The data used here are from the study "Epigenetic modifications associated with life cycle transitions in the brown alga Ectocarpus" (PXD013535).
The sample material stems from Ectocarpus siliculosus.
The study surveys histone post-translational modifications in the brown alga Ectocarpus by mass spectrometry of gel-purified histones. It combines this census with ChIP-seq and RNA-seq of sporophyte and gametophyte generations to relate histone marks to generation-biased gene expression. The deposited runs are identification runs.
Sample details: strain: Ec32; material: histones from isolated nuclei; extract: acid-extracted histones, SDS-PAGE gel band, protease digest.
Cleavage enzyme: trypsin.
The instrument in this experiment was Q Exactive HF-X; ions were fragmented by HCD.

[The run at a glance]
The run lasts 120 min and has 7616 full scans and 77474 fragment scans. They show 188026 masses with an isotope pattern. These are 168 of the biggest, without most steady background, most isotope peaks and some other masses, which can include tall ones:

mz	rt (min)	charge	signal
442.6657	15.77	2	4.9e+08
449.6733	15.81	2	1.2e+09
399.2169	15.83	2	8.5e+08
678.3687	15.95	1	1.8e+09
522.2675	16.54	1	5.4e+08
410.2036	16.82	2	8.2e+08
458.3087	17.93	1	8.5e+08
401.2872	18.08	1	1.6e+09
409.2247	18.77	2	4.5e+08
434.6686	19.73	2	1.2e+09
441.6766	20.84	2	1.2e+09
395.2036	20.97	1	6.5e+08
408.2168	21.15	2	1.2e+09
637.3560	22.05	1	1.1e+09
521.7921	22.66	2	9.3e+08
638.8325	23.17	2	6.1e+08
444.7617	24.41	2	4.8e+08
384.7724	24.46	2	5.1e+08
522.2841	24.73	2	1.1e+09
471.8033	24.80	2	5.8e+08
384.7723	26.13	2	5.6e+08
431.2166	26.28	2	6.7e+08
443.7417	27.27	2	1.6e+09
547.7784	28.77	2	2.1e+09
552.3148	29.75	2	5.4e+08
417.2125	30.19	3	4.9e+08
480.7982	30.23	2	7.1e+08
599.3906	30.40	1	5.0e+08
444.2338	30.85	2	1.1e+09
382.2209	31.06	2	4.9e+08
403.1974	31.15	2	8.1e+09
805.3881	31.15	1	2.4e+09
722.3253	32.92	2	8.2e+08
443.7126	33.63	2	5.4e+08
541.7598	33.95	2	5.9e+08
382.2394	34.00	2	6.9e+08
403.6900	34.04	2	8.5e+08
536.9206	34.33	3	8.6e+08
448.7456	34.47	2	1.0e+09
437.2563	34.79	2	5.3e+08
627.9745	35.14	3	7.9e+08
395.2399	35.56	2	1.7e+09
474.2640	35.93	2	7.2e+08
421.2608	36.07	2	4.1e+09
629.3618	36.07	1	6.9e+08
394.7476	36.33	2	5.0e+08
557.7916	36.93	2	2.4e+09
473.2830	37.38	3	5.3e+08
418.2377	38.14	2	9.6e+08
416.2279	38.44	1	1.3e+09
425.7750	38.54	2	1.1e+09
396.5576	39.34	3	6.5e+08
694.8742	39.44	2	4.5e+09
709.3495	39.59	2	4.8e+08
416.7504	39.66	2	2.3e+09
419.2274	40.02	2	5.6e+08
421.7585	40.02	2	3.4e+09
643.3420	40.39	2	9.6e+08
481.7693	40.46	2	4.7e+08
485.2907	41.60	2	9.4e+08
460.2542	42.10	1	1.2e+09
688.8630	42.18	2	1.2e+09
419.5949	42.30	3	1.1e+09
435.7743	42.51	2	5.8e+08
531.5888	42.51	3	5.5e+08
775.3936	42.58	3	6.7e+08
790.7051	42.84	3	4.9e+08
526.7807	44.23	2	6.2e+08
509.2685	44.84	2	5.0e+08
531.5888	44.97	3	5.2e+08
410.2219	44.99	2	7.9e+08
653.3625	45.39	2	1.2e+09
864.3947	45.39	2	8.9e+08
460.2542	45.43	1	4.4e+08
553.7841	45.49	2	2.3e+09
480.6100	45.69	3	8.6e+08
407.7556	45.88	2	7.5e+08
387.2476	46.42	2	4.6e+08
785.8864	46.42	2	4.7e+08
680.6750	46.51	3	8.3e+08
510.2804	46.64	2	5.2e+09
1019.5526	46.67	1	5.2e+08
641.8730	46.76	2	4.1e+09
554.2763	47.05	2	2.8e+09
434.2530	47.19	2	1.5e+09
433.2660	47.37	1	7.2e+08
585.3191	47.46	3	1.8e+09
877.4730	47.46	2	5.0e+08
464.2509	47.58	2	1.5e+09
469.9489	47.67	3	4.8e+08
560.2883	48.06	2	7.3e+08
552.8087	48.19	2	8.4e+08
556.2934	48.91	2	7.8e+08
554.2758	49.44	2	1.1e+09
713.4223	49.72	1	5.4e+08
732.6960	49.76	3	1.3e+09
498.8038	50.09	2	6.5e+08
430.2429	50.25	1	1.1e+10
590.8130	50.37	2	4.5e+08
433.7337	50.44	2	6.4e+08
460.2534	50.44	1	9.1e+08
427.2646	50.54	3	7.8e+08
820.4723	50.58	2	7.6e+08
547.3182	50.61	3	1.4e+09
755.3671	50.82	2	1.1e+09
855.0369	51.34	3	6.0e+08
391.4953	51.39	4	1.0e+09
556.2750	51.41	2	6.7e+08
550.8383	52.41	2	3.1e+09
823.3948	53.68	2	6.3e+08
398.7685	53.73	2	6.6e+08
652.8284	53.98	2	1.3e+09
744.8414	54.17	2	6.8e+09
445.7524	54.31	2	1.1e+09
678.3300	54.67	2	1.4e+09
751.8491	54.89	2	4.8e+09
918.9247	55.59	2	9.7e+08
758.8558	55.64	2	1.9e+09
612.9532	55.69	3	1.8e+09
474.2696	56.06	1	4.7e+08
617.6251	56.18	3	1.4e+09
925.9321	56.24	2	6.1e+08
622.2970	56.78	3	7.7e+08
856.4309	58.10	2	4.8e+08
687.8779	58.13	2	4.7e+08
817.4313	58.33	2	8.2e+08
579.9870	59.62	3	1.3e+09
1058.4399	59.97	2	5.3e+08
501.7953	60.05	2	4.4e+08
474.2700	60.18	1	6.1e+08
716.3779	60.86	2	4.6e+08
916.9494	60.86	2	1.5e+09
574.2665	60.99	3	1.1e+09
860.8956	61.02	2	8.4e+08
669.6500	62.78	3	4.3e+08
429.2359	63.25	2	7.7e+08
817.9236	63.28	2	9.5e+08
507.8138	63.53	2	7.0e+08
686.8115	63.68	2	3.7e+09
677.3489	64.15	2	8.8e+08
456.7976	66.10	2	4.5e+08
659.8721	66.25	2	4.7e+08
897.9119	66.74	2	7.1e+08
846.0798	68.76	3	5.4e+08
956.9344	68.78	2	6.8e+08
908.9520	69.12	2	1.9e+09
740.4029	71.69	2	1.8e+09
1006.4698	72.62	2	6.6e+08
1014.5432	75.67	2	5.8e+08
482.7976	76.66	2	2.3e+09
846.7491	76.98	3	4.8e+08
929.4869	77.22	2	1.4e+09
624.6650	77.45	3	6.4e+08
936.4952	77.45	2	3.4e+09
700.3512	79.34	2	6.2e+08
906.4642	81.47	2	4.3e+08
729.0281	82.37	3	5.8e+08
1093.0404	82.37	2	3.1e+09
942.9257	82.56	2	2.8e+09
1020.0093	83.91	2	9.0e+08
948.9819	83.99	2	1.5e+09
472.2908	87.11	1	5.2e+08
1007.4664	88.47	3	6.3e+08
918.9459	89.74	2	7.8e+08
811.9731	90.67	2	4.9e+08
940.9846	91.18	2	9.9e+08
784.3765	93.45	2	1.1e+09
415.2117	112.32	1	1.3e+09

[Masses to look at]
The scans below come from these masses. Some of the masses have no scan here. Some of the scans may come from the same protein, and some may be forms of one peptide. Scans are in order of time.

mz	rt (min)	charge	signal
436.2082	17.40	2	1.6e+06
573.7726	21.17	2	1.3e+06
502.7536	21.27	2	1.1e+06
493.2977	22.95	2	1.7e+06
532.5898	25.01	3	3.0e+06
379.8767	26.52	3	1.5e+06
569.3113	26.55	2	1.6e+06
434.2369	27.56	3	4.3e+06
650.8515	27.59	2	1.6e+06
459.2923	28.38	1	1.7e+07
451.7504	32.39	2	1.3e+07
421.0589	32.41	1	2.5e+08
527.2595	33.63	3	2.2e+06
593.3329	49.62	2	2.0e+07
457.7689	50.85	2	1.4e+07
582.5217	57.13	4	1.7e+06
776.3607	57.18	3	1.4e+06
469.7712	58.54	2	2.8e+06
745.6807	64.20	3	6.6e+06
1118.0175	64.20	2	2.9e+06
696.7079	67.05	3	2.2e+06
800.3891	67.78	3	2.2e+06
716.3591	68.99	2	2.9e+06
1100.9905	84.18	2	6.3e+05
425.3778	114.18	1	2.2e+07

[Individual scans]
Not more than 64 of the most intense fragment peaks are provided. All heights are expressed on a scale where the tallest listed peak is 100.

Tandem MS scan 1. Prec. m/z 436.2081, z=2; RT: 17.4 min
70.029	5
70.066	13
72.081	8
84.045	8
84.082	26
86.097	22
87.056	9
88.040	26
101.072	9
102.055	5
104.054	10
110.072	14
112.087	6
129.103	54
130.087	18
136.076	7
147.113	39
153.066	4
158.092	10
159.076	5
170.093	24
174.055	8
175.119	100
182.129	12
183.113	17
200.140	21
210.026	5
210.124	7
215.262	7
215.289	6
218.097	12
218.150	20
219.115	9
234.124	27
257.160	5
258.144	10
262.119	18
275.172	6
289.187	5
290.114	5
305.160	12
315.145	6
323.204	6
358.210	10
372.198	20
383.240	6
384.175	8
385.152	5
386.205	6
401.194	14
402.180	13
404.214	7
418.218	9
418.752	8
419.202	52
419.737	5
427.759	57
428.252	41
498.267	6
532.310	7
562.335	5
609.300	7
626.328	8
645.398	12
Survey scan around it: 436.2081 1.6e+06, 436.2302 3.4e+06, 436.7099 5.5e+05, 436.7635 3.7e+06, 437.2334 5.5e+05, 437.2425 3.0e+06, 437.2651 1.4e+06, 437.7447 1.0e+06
Ranking:
1. NMQDHVK (highly likely)
Source protein: Eukaryotic translation initiation factor 3 30 kDa subunit (Esi_0403_0019, D7G0I5)
Ions assigned: 72.081: imm. V, 84.045: imm. Q-NH3, 84.082: imm. K-NH3, 87.056: a1, 88.040: imm. D, 101.072: imm. Q, 104.054: imm. M, 110.072: imm. H, 129.103: y1-H2O, 130.087: y1-NH3, 147.113: y1, 218.097: a2, 383.240: y3, 498.267: y4, 609.300: y5-NH3, 626.328: y5

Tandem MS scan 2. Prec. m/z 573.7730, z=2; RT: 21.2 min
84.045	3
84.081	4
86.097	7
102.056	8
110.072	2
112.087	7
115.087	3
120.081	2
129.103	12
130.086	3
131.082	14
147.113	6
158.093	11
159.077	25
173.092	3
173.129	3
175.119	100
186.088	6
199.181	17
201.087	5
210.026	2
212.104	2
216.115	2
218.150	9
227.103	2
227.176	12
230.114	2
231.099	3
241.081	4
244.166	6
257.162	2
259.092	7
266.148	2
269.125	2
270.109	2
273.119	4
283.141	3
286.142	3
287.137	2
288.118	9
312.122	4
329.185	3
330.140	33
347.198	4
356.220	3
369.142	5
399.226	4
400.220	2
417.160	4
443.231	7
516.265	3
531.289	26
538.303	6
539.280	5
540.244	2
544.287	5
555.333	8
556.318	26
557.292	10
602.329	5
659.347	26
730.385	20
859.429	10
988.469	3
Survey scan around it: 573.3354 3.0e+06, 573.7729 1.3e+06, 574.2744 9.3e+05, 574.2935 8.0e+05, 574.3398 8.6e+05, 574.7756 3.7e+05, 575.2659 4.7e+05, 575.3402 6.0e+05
Ranking:
1. SAEEAGAPSTAR (almost certain)
Source protein: NAD(P)-binding domain-containing protein (Esi_0023_0146, D8LIZ7)
Ions assigned: 84.045: imm. E-H2O, 102.056: imm. E, 112.087: imm. R-NH3, 131.082: a2, 158.093: y1-NH3, 159.077: b2, 173.092: int(TA), 175.119: y1, 201.087: int(AE), 231.099: int(EE-CO), 241.081: int(EE-H2O), 259.092: int(EE), 270.109: b3-H2O, 286.142: int(PST), 288.118: b3, 417.160: b4, 531.289: y5, 602.329: y6, 659.347: y7, 730.385: y8, 859.429: y9, 988.469: y10

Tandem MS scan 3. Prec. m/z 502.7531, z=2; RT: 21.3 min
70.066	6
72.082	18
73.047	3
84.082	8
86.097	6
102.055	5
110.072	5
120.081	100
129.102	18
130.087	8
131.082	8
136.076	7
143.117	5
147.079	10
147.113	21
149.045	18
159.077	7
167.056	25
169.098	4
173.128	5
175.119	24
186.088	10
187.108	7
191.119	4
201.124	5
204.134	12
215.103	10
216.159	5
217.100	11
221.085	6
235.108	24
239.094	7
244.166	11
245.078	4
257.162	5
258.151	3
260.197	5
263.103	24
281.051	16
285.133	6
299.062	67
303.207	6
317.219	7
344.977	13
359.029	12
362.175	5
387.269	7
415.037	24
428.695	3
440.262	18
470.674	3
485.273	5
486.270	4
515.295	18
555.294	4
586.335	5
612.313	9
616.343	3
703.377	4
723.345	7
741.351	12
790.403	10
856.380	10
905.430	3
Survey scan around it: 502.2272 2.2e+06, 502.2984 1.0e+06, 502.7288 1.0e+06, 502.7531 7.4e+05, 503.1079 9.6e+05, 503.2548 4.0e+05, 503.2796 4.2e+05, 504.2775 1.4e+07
Ranking:
1. VDSSTPTAAR (almost certain)
Source protein: Activator of Hsp90 ATPase AHSA1-like N-terminal domain-containing protein (Esi_0021_0140, D7FQZ8)
Ions assigned: 70.066: imm. P, 72.082: imm. V, 175.119: y1, 187.108: a2, 215.103: b2, 258.151: y5++, 515.295: y5, 616.343: y6, 703.377: y7, 790.403: y8, 905.430: y9
Looks chimeric with: FDEGDHGVK, 2+, precursor 502.23. Ions: 147.113: y1, 263.103: b2, 440.262: y4, 612.313: y6, 741.351: y7, 856.380: y8

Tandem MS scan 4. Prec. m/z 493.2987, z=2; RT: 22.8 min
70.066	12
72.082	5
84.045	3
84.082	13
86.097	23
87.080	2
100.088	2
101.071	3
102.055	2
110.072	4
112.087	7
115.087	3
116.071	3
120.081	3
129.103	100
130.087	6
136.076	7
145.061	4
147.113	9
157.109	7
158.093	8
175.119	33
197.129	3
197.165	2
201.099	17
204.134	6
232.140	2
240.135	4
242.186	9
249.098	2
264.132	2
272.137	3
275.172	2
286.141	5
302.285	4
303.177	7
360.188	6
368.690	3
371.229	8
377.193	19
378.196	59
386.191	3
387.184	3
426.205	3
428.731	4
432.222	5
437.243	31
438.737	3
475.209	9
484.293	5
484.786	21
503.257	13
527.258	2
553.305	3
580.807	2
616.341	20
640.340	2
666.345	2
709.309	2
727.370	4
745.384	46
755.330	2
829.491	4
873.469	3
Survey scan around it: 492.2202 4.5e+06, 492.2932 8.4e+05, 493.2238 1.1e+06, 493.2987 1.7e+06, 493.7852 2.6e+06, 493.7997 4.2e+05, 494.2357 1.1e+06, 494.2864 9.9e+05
Ranking:
1. RVLVTGAGGR (about even)
Source protein: NAD(P)-binding domain-containing protein (Esi_0023_0146, D8LIZ7), if the peptide is right
Ions assigned: 72.082: imm. V, 86.097: imm. L/I, 112.087: imm. R-NH3, 157.109: y1-H2O, 158.093: y1-NH3, 175.119: y1, 232.140: y2, 272.137: y3-NH3, 484.293: parent-H2O++, 484.786: parent-NH3++, 829.491: y9
Looks chimeric with: IKELAEGAR, 2+, precursor 493.79. Ions: 242.186: b2, 303.177: y3, 371.229: b3, 432.222: y4, 503.257: y5, 616.341: y6, 745.384: y7

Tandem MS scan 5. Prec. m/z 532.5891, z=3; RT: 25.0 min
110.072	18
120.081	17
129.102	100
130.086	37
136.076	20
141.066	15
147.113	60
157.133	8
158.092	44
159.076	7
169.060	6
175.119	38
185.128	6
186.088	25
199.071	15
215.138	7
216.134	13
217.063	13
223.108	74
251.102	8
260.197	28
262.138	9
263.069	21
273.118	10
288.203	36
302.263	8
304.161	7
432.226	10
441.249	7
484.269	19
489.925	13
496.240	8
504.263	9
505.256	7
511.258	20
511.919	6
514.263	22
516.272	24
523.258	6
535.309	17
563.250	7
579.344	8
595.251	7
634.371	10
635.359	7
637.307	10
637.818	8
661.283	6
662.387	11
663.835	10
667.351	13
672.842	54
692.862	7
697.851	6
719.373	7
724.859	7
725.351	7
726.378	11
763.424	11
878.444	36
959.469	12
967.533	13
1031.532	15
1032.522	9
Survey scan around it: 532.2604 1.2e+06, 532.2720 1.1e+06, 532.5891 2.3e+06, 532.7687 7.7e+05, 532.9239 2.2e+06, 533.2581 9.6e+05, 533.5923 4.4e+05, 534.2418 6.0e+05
Ranking:
1. M(+15.99)DSSKPAHM(+15.99)TAFLK (almost certain)
Source protein: Eukaryotic translation initiation factor 3 30 kDa subunit (Esi_0403_0019, D7G0I5)
Ions assigned: 110.072: imm. H, 120.081: imm. F, 129.102: y1-H2O, 130.086: y1-NH3, 147.113: y1, 199.071: b2-CH4SO, 260.197: y2, 263.069: b2, 432.226: y7++, 484.269: y9-CH4SO++, 511.258: parent-CH4SO+++, 516.272: y9++, 579.344: y5, 595.251: b11++, 662.387: y6-CH4SO, 667.351: y12++, 692.862: y13-CH4SO++, 724.859: y13++, 726.378: y6, 967.533: y9-CH4SO, 1031.532: y9

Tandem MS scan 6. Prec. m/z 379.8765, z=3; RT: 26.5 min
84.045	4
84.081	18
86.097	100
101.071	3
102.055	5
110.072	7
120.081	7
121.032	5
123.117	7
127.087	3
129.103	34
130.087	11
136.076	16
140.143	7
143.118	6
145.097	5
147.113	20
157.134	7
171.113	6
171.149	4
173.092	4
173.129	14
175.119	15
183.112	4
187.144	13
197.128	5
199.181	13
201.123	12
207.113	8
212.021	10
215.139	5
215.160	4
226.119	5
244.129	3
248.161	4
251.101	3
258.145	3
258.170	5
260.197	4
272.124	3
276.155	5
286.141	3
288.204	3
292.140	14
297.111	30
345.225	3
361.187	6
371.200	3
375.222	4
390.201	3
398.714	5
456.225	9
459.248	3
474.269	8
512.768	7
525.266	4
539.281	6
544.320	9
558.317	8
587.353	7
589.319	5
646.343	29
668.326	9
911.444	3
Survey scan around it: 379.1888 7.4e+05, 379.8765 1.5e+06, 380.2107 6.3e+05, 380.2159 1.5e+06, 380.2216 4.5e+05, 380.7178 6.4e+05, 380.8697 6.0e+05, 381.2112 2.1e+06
Ranking:
1. LLDKEGYATK (almost certain)
Source protein: NAD(P)-binding domain-containing protein (Esi_0023_0146, D8LIZ7)
Ions assigned: 84.045: imm. E-H2O, 84.081: imm. K-NH3, 86.097: imm. L/I, 102.055: imm. E, 129.103: y1-H2O, 130.087: y1-NH3, 136.076: imm. Y, 147.113: y1, 199.181: a2, 248.161: y2, 390.201: y7-NH3++, 398.714: y7++, 456.225: y8++, 512.768: y9++, 539.281: y5, 668.326: y6, 911.444: y8

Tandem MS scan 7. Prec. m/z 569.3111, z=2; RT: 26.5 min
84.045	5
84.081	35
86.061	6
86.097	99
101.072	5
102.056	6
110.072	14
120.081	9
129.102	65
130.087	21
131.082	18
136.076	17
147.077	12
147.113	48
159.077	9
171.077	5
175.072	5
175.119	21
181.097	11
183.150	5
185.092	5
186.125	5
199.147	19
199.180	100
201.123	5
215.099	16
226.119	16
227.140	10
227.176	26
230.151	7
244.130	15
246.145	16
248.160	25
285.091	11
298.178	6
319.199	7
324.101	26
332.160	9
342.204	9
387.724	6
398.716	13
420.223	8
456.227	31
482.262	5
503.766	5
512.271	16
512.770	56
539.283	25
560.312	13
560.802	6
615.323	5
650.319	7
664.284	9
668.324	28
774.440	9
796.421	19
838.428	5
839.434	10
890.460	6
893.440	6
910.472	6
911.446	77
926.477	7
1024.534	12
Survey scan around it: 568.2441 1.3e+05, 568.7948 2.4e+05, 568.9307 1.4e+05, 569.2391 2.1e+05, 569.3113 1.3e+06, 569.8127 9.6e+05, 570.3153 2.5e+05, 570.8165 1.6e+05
Same neutral mass as scan 6, in a different charge state and at about the same time. Shared peaks include that scan's y1, y2, y5, y6, y7++, y8, y8++ and y9++.
Ranking:
1. LLDKEGYATK (almost certain)
Source protein: NAD(P)-binding domain-containing protein (Esi_0023_0146, D8LIZ7)
Ions assigned: 84.045: imm. E-H2O, 84.081: imm. K-NH3, 86.097: imm. L/I, 102.056: imm. E, 129.102: y1-H2O, 130.087: y1-NH3, 136.076: imm. Y, 147.113: y1, 199.180: a2, 227.176: b2, 230.151: y2-H2O, 244.130: int(DK), 248.160: y2, 319.199: y3, 342.204: b3, 398.716: y7++, 456.227: y8++, 482.262: y4, 503.766: y9-H2O++, 512.770: y9++, 539.283: y5, 560.312: parent-H2O++, 560.802: parent-NH3++, 650.319: y6-H2O, 668.324: y6, 796.421: y7, 890.460: b8, 893.440: y8-H2O, 911.446: y8, 1024.534: y9

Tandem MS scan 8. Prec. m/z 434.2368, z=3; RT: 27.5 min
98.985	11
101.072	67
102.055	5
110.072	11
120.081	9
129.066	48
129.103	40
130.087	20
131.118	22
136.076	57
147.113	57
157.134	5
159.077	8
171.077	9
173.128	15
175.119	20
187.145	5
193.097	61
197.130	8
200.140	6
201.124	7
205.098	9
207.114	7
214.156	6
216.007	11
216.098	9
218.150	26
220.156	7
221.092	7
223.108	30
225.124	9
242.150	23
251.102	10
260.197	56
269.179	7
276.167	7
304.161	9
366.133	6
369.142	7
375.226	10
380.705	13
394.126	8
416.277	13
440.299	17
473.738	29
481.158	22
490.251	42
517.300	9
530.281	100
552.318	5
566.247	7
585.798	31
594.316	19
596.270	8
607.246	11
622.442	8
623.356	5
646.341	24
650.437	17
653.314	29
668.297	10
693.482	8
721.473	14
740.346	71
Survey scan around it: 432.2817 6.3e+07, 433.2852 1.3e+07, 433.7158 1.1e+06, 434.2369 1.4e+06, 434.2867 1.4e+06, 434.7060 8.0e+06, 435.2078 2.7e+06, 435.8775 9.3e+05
Ranking:
1. LQLGETAEQRR (highly likely)
Source protein: Eukaryotic translation initiation factor 3 30 kDa subunit (Esi_0403_0019, D7G0I5)
Ions assigned: 101.072: imm. Q, 102.055: imm. E, 175.119: y1, 214.156: a2, 225.124: b2-NH3, 242.150: b2, 380.705: y6++, 473.738: y8++, 530.281: y9++, 585.798: y10-NH3++, 594.316: y10++

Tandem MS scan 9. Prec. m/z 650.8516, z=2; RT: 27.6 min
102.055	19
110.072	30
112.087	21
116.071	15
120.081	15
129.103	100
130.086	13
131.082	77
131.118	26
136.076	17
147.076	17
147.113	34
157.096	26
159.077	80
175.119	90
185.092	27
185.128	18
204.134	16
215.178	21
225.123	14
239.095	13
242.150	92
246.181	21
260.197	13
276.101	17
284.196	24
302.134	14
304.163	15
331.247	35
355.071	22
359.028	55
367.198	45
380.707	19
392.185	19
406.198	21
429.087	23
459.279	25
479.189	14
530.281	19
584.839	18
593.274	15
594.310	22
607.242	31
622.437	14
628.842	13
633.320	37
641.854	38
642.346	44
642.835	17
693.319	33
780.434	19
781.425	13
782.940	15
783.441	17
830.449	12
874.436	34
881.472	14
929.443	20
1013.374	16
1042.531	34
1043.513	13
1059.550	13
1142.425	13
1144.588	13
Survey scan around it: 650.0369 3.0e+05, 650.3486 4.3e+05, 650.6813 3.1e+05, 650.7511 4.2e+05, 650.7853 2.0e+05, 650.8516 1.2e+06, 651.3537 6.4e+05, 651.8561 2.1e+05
The same neutral mass as scan 8, at another charge and at about the same time. Shared peaks include scan 8's b2, y1, y6++, y9++ and y10++.
Ranking:
1. LQLGETAEQRR (almost certain)
Source protein: Eukaryotic translation initiation factor 3 30 kDa subunit (Esi_0403_0019, D7G0I5)
Ions assigned: 102.055: imm. E, 112.087: imm. R-NH3, 175.119: y1, 225.123: b2-NH3, 242.150: b2, 302.134: int(ETA), 380.707: y6++, 459.279: y3, 530.281: y9++, 594.310: y10++, 642.346: b6, 929.443: y8-NH3, 1042.531: y9-NH3, 1059.550: y9

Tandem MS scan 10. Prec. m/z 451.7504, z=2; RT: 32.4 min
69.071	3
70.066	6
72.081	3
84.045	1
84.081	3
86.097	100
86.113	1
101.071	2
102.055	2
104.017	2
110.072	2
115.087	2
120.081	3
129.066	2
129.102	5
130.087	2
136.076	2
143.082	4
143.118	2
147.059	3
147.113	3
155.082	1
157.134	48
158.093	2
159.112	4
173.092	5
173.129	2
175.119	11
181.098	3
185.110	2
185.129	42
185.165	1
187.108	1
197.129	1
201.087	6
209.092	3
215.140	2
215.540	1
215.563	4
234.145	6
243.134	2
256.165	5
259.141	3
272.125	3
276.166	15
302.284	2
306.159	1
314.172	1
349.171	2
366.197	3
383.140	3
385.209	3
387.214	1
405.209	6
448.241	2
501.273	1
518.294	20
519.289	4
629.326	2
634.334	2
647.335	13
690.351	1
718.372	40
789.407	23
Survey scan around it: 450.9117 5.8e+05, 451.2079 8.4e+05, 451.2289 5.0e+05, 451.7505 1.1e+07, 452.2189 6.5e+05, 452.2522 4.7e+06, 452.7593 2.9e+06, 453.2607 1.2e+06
Ranking:
1. IAAELETR (almost certain)
Source protein: Eukaryotic translation initiation factor 3 30 kDa subunit (Esi_0403_0019, D7G0I5)
Ions assigned: 84.045: imm. E-H2O, 86.097: imm. L/I, 102.055: imm. E, 115.087: int(AA-CO), 143.082: int(AA), 157.134: a2, 158.093: y1-NH3, 173.092: int(AE-CO), 175.119: y1, 185.129: b2, 201.087: int(AE), 215.140: int(EL-CO), 243.134: int(EL), 256.165: b3, 259.141: y2-NH3, 272.125: int(AAE), 276.166: y2, 314.172: int(AEL), 385.209: b4, 405.209: y3, 518.294: y4, 629.326: y5-H2O, 647.335: y5, 718.372: y6, 789.407: y7

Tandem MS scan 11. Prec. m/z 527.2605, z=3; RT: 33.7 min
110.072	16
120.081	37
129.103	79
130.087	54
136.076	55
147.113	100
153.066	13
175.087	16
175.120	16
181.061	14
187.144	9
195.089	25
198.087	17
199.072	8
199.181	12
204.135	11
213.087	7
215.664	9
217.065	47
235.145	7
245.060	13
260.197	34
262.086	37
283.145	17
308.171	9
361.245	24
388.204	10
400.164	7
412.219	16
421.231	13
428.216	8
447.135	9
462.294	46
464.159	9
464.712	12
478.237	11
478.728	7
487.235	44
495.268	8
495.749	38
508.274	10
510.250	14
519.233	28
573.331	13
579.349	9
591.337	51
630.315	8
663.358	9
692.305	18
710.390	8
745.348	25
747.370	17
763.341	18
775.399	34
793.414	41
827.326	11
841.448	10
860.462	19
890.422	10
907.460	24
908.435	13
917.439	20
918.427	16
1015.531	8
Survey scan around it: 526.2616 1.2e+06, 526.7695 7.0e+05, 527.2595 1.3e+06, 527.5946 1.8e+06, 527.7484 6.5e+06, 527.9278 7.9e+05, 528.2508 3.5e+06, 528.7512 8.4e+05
Compared with scan 5, this peptide measures about 15.99 Da lighter. The peaks in common include that scan's y1, y2 and y5. Moved by the same mass, divided by the ion's charge: that scan's y6 to 710.390, y9 to 1015.531, y9++ to 508.274.
Ranking:
1. M(+15.99)DSSKPAHMTAFLK (highly likely)
Source protein: Eukaryotic translation initiation factor 3 30 kDa subunit (Esi_0403_0019, D7G0I5)
Ions assigned: 110.072: imm. H, 120.081: imm. F, 129.103: y1-H2O, 130.087: y1-NH3, 147.113: y1, 199.072: b2-CH4SO, 204.135: y3++, 245.060: b2-H2O, 260.197: y2, 508.274: y9++, 579.349: y5, 710.390: y6, 1015.531: y9

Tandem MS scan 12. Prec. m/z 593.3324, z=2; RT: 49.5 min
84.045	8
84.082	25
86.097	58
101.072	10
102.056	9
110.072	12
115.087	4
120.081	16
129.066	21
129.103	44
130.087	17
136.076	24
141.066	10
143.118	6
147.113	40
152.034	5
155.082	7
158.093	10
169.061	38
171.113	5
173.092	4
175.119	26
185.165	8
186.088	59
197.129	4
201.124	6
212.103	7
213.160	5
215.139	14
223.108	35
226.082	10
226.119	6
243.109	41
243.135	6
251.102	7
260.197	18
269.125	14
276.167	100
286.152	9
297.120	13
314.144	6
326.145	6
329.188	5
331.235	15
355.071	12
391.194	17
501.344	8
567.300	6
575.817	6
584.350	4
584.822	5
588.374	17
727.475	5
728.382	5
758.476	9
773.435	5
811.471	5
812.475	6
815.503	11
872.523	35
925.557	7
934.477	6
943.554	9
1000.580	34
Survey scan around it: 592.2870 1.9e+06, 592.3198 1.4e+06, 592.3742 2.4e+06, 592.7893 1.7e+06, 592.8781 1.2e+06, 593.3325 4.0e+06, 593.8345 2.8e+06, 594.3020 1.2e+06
Ranking:
1. GQGAGGGLSGLALK (almost certain)
Source protein: Eukaryotic translation initiation factor 3 30 kDa subunit (Esi_0403_0019, D7G0I5)
Ions assigned: 84.045: imm. Q-NH3, 84.082: imm. K-NH3, 86.097: imm. L/I, 101.072: imm. Q, 129.066: int(GA), 129.103: y1-H2O, 130.087: y1-NH3, 143.118: int(GL-CO), 147.113: y1, 158.093: a2, 169.061: b2-NH3, 171.113: int(GL), 186.088: b2, 201.124: int(LS), 226.082: b3-NH3, 243.109: b3, 260.197: y2, 286.152: a4, 297.120: b4-NH3, 314.144: b4, 331.235: y3, 501.344: y5, 584.822: parent-NH3++, 588.374: y6, 758.476: y8, 815.503: y9, 872.523: y10, 925.557: y11-H2O, 943.554: y11, 1000.580: y12

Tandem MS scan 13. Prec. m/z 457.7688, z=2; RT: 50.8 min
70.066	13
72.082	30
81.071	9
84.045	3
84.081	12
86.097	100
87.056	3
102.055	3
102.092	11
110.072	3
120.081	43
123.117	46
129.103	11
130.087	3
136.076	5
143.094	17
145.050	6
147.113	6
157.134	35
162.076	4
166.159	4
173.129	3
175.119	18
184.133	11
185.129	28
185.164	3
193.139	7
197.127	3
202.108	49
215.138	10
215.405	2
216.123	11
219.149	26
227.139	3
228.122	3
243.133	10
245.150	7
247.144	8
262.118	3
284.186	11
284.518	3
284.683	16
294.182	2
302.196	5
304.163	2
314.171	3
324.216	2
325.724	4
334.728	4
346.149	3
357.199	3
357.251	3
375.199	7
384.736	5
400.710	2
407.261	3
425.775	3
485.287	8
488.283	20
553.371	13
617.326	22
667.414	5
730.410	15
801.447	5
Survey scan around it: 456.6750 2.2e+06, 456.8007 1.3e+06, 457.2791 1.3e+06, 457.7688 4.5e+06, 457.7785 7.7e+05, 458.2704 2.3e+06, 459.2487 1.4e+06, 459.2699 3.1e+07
Ranking:
1. LAIELAER (almost certain)
Source protein: Eukaryotic translation initiation factor 3 30 kDa subunit (Esi_0403_0019, D7G0I5)
Ions assigned: 84.045: imm. E-H2O, 86.097: imm. L/I, 102.055: imm. E, 157.134: a2, 175.119: y1, 185.129: b2, 304.163: y2, 314.171: int(AIE), 357.199: y6-NH3++, 375.199: y3, 488.283: y4, 617.326: y5, 730.410: y6, 801.447: y7

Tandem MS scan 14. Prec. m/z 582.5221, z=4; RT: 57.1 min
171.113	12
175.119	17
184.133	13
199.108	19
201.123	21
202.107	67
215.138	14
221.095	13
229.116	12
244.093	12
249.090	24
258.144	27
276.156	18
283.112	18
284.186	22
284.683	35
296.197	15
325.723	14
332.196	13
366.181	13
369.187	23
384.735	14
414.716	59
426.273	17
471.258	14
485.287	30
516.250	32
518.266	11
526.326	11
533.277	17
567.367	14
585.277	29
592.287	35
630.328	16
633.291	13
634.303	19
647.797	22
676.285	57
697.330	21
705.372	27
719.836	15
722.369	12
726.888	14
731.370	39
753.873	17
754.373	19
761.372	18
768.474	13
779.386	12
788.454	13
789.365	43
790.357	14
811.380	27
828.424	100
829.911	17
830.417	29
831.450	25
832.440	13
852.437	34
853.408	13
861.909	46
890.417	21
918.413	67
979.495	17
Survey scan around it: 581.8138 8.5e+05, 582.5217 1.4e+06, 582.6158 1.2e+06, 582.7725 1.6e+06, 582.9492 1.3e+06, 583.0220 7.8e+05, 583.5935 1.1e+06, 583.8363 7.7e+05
Ranking:
1. M(+15.99)TADGLTDLVNHTTM(+15.99)FRDEK (highly likely)
Source protein: Eukaryotic translation initiation factor 3 30 kDa subunit (Esi_0403_0019, D7G0I5)
Ions assigned: 221.095: a2, 249.090: b2, 258.144: y2-H2O, 276.156: y2, 647.797: y10++, 697.330: y11++, 753.873: y12++, 754.373: y12++ M+1, 779.386: y13-CH4SO++, 811.380: y13++, 829.911: y14-CH4SO++, 830.417: y14-CH4SO++ M+1, 861.909: y14++

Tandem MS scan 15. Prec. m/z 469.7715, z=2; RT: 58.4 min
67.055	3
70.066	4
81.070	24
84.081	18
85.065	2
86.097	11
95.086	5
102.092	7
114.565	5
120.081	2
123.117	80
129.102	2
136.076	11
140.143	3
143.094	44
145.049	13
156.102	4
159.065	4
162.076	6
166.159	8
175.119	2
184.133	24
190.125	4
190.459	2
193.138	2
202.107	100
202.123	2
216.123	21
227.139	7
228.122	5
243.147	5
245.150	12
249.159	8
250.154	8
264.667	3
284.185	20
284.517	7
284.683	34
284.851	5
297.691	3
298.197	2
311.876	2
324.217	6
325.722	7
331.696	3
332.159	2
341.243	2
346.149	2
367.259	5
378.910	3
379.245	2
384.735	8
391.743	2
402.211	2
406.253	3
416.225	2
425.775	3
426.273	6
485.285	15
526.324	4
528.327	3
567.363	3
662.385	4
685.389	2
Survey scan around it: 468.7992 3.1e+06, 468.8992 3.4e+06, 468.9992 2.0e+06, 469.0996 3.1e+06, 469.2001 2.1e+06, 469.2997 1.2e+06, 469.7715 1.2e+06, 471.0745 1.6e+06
Ranking:
1. IYPFSIAK (about even)
Source protein: NAD(P)-binding domain-containing protein (Esi_0023_0146, D8LIZ7), if the peptide is right
Ions assigned: 70.066: imm. P, 84.081: imm. K-NH3, 86.097: imm. L/I, 120.081: imm. F, 129.102: y1-H2O, 136.076: imm. Y, 249.159: a2, 331.696: y6++, 662.385: y6

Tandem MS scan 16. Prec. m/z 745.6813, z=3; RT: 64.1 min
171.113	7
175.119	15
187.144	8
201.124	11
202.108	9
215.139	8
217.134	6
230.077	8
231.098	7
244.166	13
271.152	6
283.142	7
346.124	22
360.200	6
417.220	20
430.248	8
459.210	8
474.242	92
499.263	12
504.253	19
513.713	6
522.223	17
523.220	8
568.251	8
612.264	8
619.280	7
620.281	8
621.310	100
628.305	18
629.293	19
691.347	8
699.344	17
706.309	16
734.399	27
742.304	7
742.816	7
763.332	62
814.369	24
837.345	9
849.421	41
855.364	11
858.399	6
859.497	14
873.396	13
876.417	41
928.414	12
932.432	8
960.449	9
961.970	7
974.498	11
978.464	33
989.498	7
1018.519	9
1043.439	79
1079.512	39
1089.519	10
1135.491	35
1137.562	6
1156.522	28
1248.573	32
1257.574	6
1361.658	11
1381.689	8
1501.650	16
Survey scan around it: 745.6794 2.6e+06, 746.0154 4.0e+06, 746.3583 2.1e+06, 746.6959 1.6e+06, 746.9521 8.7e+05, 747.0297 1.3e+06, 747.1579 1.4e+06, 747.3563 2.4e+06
Ranking:
1. NRVEEADNDLTEDLFGGGGAR (almost certain)
Source protein: Eukaryotic translation initiation factor 3 30 kDa subunit (Esi_0403_0019, D7G0I5)
Ions assigned: 175.119: y1, 187.144: int(LT-CO), 215.139: int(LT), 230.077: int(DN), 231.098: int(TE), 271.152: b2, 346.124: int(TED), 360.200: y4, 417.220: y5, 459.210: int(DLTE), 474.242: y6, 499.263: b4, 513.713: b9-NH3++, 522.223: b9++, 620.281: b11-H2O++, 621.310: y7, 628.305: b5, 629.293: b11++, 699.344: b6, 734.399: y8, 742.816: b13-NH3++, 814.369: b7, 849.421: y9, 928.414: b8, 960.449: y10-H2O, 978.464: y10, 1043.439: b9, 1079.512: y11, 1156.522: b10, 1257.574: b11, 1501.650: b13
Looks chimeric with: KGVQDSEEFDLIIGSDGANSR, 3+, precursor 746.36. Ions: 504.253: y5, 619.280: y6, 706.309: y7, 763.332: y8, 873.396: b8, 876.417: y9, 989.498: y10, 1135.491: b10, 1248.573: b11, 1361.658: b12

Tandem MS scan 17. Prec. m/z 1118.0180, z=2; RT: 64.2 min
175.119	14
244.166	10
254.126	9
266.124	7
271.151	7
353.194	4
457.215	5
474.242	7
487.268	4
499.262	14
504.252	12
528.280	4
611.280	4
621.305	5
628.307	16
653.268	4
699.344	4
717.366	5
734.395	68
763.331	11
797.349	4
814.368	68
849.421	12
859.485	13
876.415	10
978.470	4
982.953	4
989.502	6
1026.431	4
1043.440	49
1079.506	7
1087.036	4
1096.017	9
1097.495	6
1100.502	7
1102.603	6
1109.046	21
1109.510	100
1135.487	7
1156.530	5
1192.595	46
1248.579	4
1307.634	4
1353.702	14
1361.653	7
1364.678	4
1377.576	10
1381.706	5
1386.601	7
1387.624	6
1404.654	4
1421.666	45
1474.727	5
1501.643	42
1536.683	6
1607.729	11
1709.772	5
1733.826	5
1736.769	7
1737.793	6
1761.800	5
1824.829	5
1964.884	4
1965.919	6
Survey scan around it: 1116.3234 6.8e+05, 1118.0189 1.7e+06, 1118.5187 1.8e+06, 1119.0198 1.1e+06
Same neutral mass as scan 16, at another charge and at about the same time. The peaks in common include that scan's b13, y1, y6, y7, y8, y9, y10 and y11.
Ranking:
1. NRVEEADNDLTEDLFGGGGAR (almost certain)
Source protein: Eukaryotic translation initiation factor 3 30 kDa subunit (Esi_0403_0019, D7G0I5)
Ions assigned: 175.119: y1, 254.126: b2-NH3, 271.151: b2, 353.194: b3-NH3, 457.215: y6-NH3, 474.242: y6, 499.262: b4, 611.280: b5-NH3, 621.305: y7, 628.307: b5, 699.344: b6, 717.366: y8-NH3, 734.395: y8, 797.349: b7-NH3, 814.368: b7, 849.421: y9, 978.470: y10, 982.953: y19++, 1043.440: b9, 1079.506: y11, 1109.510: parent-NH3++, 1156.530: b10, 1192.595: y12, 1307.634: y13, 1386.601: b12, 1404.654: y14-NH3, 1421.666: y14, 1501.643: b13, 1536.683: y15, 1607.729: y16, 1736.769: y17, 1761.800: b15, 1964.884: y19

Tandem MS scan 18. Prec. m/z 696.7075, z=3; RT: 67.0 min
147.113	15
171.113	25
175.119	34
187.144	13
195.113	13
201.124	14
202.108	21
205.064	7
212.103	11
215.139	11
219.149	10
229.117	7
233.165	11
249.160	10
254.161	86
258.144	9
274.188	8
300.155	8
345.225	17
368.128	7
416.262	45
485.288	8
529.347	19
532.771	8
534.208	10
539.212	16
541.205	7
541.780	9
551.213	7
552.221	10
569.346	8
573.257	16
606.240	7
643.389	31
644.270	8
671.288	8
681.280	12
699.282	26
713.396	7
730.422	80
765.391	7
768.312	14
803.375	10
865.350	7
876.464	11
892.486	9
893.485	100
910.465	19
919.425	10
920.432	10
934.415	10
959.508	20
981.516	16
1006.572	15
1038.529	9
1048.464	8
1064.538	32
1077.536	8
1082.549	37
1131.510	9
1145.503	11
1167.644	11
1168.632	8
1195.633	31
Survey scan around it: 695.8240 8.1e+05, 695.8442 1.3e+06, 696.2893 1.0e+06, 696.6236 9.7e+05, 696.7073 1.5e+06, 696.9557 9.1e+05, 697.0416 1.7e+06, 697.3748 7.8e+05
Ranking:
1. AVEIRPEDATLYSNLAAVR (almost certain)
Source protein: Activator of Hsp90 ATPase AHSA1-like N-terminal domain-containing protein (Esi_0021_0140, D7FQZ8)
Ions assigned: 171.113: b2, 175.119: y1, 187.144: int(TL-CO), 201.124: int(VE-CO), 215.139: int(TL), 229.117: int(VE), 254.161: int(RP), 274.188: y2, 300.155: b3, 345.225: y3, 416.262: y4, 529.347: y5, 532.771: b10-H2O++, 541.780: b10++, 569.346: b5, 643.389: y6, 713.396: y7-NH3, 730.422: y7, 876.464: y8-NH3, 893.485: y8, 910.465: b8, 959.508: y17++, 1006.572: y9, 1064.538: b10-H2O, 1082.549: b10, 1167.644: a11, 1195.633: b11

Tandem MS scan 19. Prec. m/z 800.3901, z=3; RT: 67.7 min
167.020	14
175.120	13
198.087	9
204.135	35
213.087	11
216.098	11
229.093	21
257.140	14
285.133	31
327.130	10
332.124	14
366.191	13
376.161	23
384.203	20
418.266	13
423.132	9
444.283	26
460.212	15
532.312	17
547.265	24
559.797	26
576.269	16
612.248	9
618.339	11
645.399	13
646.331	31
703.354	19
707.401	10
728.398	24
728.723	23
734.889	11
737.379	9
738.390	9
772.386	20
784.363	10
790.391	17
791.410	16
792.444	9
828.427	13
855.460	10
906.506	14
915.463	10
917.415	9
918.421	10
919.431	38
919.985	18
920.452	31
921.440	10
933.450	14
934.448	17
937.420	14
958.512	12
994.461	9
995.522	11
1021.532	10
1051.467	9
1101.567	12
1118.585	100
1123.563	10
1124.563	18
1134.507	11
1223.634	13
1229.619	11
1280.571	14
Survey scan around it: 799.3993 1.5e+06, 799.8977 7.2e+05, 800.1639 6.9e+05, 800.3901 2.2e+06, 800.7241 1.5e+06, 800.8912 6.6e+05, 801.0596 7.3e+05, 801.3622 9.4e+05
Ranking:
1. HFVYVGSM(+15.99)GGTQPDNFLNTIGK selected as M+1 (almost certain)
Source protein: NAD(P)-binding domain-containing protein (Esi_0023_0146, D8LIZ7)
Ions assigned: 198.087: int(NT-H2O), 204.135: y2, 213.087: int(PD), 216.098: int(NT), 257.140: a2, 285.133: b2, 327.130: int(PDN), 366.191: b3-H2O, 384.203: b3, 418.266: y4, 460.212: b8-H2O++, 532.312: y5, 547.265: b4, 559.797: y10++, 618.339: a5, 645.399: y6, 646.331: b5, 703.354: b6, 772.386: b7-H2O, 790.391: b7, 906.506: y8, 937.420: b8, 1021.532: y9, 1051.467: b10, 1101.567: y10-NH3, 1118.585: y10, 1134.507: b11-H2O, 1229.619: y11-NH3, 1280.571: b12

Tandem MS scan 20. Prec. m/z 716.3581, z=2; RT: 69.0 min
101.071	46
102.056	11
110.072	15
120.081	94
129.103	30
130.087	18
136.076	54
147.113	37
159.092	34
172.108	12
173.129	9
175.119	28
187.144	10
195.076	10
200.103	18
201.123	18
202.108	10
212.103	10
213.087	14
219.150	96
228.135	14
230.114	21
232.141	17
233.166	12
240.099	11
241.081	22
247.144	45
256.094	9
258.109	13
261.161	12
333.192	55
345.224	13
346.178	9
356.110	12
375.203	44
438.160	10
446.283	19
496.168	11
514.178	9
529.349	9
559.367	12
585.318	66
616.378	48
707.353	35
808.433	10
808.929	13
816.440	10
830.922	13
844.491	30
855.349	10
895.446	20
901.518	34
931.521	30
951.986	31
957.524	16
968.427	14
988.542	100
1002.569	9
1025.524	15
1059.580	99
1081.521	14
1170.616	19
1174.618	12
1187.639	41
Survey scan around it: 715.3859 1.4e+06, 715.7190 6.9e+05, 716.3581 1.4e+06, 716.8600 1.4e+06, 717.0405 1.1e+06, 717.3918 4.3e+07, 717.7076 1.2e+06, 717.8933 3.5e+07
Ranking:
1. QEDGTGGDILLWK (almost certain)
Source protein: NAD(P)-binding domain-containing protein (Esi_0023_0146, D8LIZ7)
Ions assigned: 101.071: a1, 102.056: imm. E, 129.103: y1-H2O, 130.087: y1-NH3, 147.113: y1, 159.092: imm. W, 230.114: a2, 240.099: b2-H2O, 241.081: b2-NH3, 258.109: b2, 333.192: y2, 356.110: b3-NH3, 446.283: y3, 514.178: b5-NH3, 559.367: y4, 707.353: parent-H2O++, 844.491: y7, 855.349: b9-H2O, 901.518: y8, 968.427: b10-H2O, 1002.569: y9, 1059.580: y10, 1081.521: b11-H2O, 1174.618: y11

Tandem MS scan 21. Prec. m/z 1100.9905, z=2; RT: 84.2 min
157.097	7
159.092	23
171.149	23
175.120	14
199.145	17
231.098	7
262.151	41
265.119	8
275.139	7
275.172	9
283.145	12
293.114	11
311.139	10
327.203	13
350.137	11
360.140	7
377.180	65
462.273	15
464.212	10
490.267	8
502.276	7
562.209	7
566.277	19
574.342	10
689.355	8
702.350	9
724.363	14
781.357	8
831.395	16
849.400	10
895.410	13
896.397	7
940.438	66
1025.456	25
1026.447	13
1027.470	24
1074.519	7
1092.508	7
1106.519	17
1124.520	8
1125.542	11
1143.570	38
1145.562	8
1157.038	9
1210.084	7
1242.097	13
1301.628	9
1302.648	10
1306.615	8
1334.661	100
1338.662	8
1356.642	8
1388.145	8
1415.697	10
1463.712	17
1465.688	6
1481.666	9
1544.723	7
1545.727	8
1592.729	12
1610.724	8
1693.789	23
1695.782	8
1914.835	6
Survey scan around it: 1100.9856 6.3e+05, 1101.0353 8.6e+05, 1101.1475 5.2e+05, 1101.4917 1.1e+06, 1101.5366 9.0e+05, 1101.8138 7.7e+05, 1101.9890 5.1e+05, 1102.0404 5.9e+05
Ranking:
1. FYWC(+57.02)ENGTPEEVDWLGAK (almost certain)
Source protein: NAD(P)-binding domain-containing protein (Esi_0023_0146, D8LIZ7)
Ions assigned: 159.092: imm. W, 275.172: y3, 283.145: a2, 311.139: b2, 574.342: y5, 689.355: y6, 1027.470: y17++, 1125.542: y10-H2O, 1143.570: y10, 1301.628: y12, 1415.697: y13, 1544.723: y14, 1545.727: y14 M+1

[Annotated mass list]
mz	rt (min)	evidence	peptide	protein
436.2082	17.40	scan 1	NMQDHVK	Eukaryotic translation initiation factor 3 30 kDa subunit (D7G0I5)
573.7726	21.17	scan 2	SAEEAGAPSTAR	NAD(P)-binding domain-containing protein (D8LIZ7)
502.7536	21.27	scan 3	VDSSTPTAAR	Activator of Hsp90 ATPase AHSA1-like N-terminal domain-containing protein (D7FQZ8)
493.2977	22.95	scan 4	RVLVTGAGGR (only a guess)	NAD(P)-binding domain-containing protein (D8LIZ7), if the peptide is right
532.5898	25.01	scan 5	M(+15.99)DSSKPAHM(+15.99)TAFLK	Eukaryotic translation initiation factor 3 30 kDa subunit (D7G0I5)
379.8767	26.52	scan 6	LLDKEGYATK	NAD(P)-binding domain-containing protein (D8LIZ7)
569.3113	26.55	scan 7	LLDKEGYATK	NAD(P)-binding domain-containing protein (D8LIZ7)
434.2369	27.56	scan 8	LQLGETAEQRR	Eukaryotic translation initiation factor 3 30 kDa subunit (D7G0I5)
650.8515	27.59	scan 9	LQLGETAEQRR	Eukaryotic translation initiation factor 3 30 kDa subunit (D7G0I5)
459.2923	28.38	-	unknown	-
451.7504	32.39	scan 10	IAAELETR	Eukaryotic translation initiation factor 3 30 kDa subunit (D7G0I5)
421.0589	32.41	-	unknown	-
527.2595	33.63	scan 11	M(+15.99)DSSKPAHMTAFLK	Eukaryotic translation initiation factor 3 30 kDa subunit (D7G0I5)
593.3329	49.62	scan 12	GQGAGGGLSGLALK	Eukaryotic translation initiation factor 3 30 kDa subunit (D7G0I5)
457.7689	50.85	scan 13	LAIELAER	Eukaryotic translation initiation factor 3 30 kDa subunit (D7G0I5)
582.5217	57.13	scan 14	M(+15.99)TADGLTDLVNHTTM(+15.99)FRDEK	Eukaryotic translation initiation factor 3 30 kDa subunit (D7G0I5)
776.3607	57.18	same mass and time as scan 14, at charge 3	M(+15.99)TADGLTDLVNHTTM(+15.99)FRDEK	Eukaryotic translation initiation factor 3 30 kDa subunit (D7G0I5)
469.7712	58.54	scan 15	IYPFSIAK (uncertain)	NAD(P)-binding domain-containing protein (D8LIZ7), if the peptide is right
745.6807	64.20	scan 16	NRVEEADNDLTEDLFGGGGAR	Eukaryotic translation initiation factor 3 30 kDa subunit (D7G0I5)
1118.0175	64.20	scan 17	NRVEEADNDLTEDLFGGGGAR	Eukaryotic translation initiation factor 3 30 kDa subunit (D7G0I5)
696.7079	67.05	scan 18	AVEIRPEDATLYSNLAAVR	Activator of Hsp90 ATPase AHSA1-like N-terminal domain-containing protein (D7FQZ8)
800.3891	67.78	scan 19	HFVYVGSM(+15.99)GGTQPDNFLNTIGK selected as M+1	NAD(P)-binding domain-containing protein (D8LIZ7)
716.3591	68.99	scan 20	QEDGTGGDILLWK	NAD(P)-binding domain-containing protein (D8LIZ7)
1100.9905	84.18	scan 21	FYWC(+57.02)ENGTPEEVDWLGAK	NAD(P)-binding domain-containing protein (D8LIZ7)
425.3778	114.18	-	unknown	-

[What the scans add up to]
- Scans 1, 5, 8, 9, 10, 11, 12, 13, 14, 16 and 17: 8 peptides of Eukaryotic translation initiation factor 3 30 kDa subunit (Esi_0403_0019, D7G0I5). These scans cover residues 62-80, 85-148 and 158-177 of its 240 residues.
- Scans 2, 6, 7, 19, 20 and 21: 5 peptides of NAD(P)-binding domain-containing protein (Esi_0023_0146, D8LIZ7). These scans cover residues 57-68, 87-96, 177-194 and 207-241 of its 350 residues. Scans 4 and 15 may belong here too.
- Scans 3 and 18: 2 peptides of Activator of Hsp90 ATPase AHSA1-like N-terminal domain-containing protein (Esi_0021_0140, D7FQZ8). These scans cover residues 41-59 and 358-367 of its 399 residues.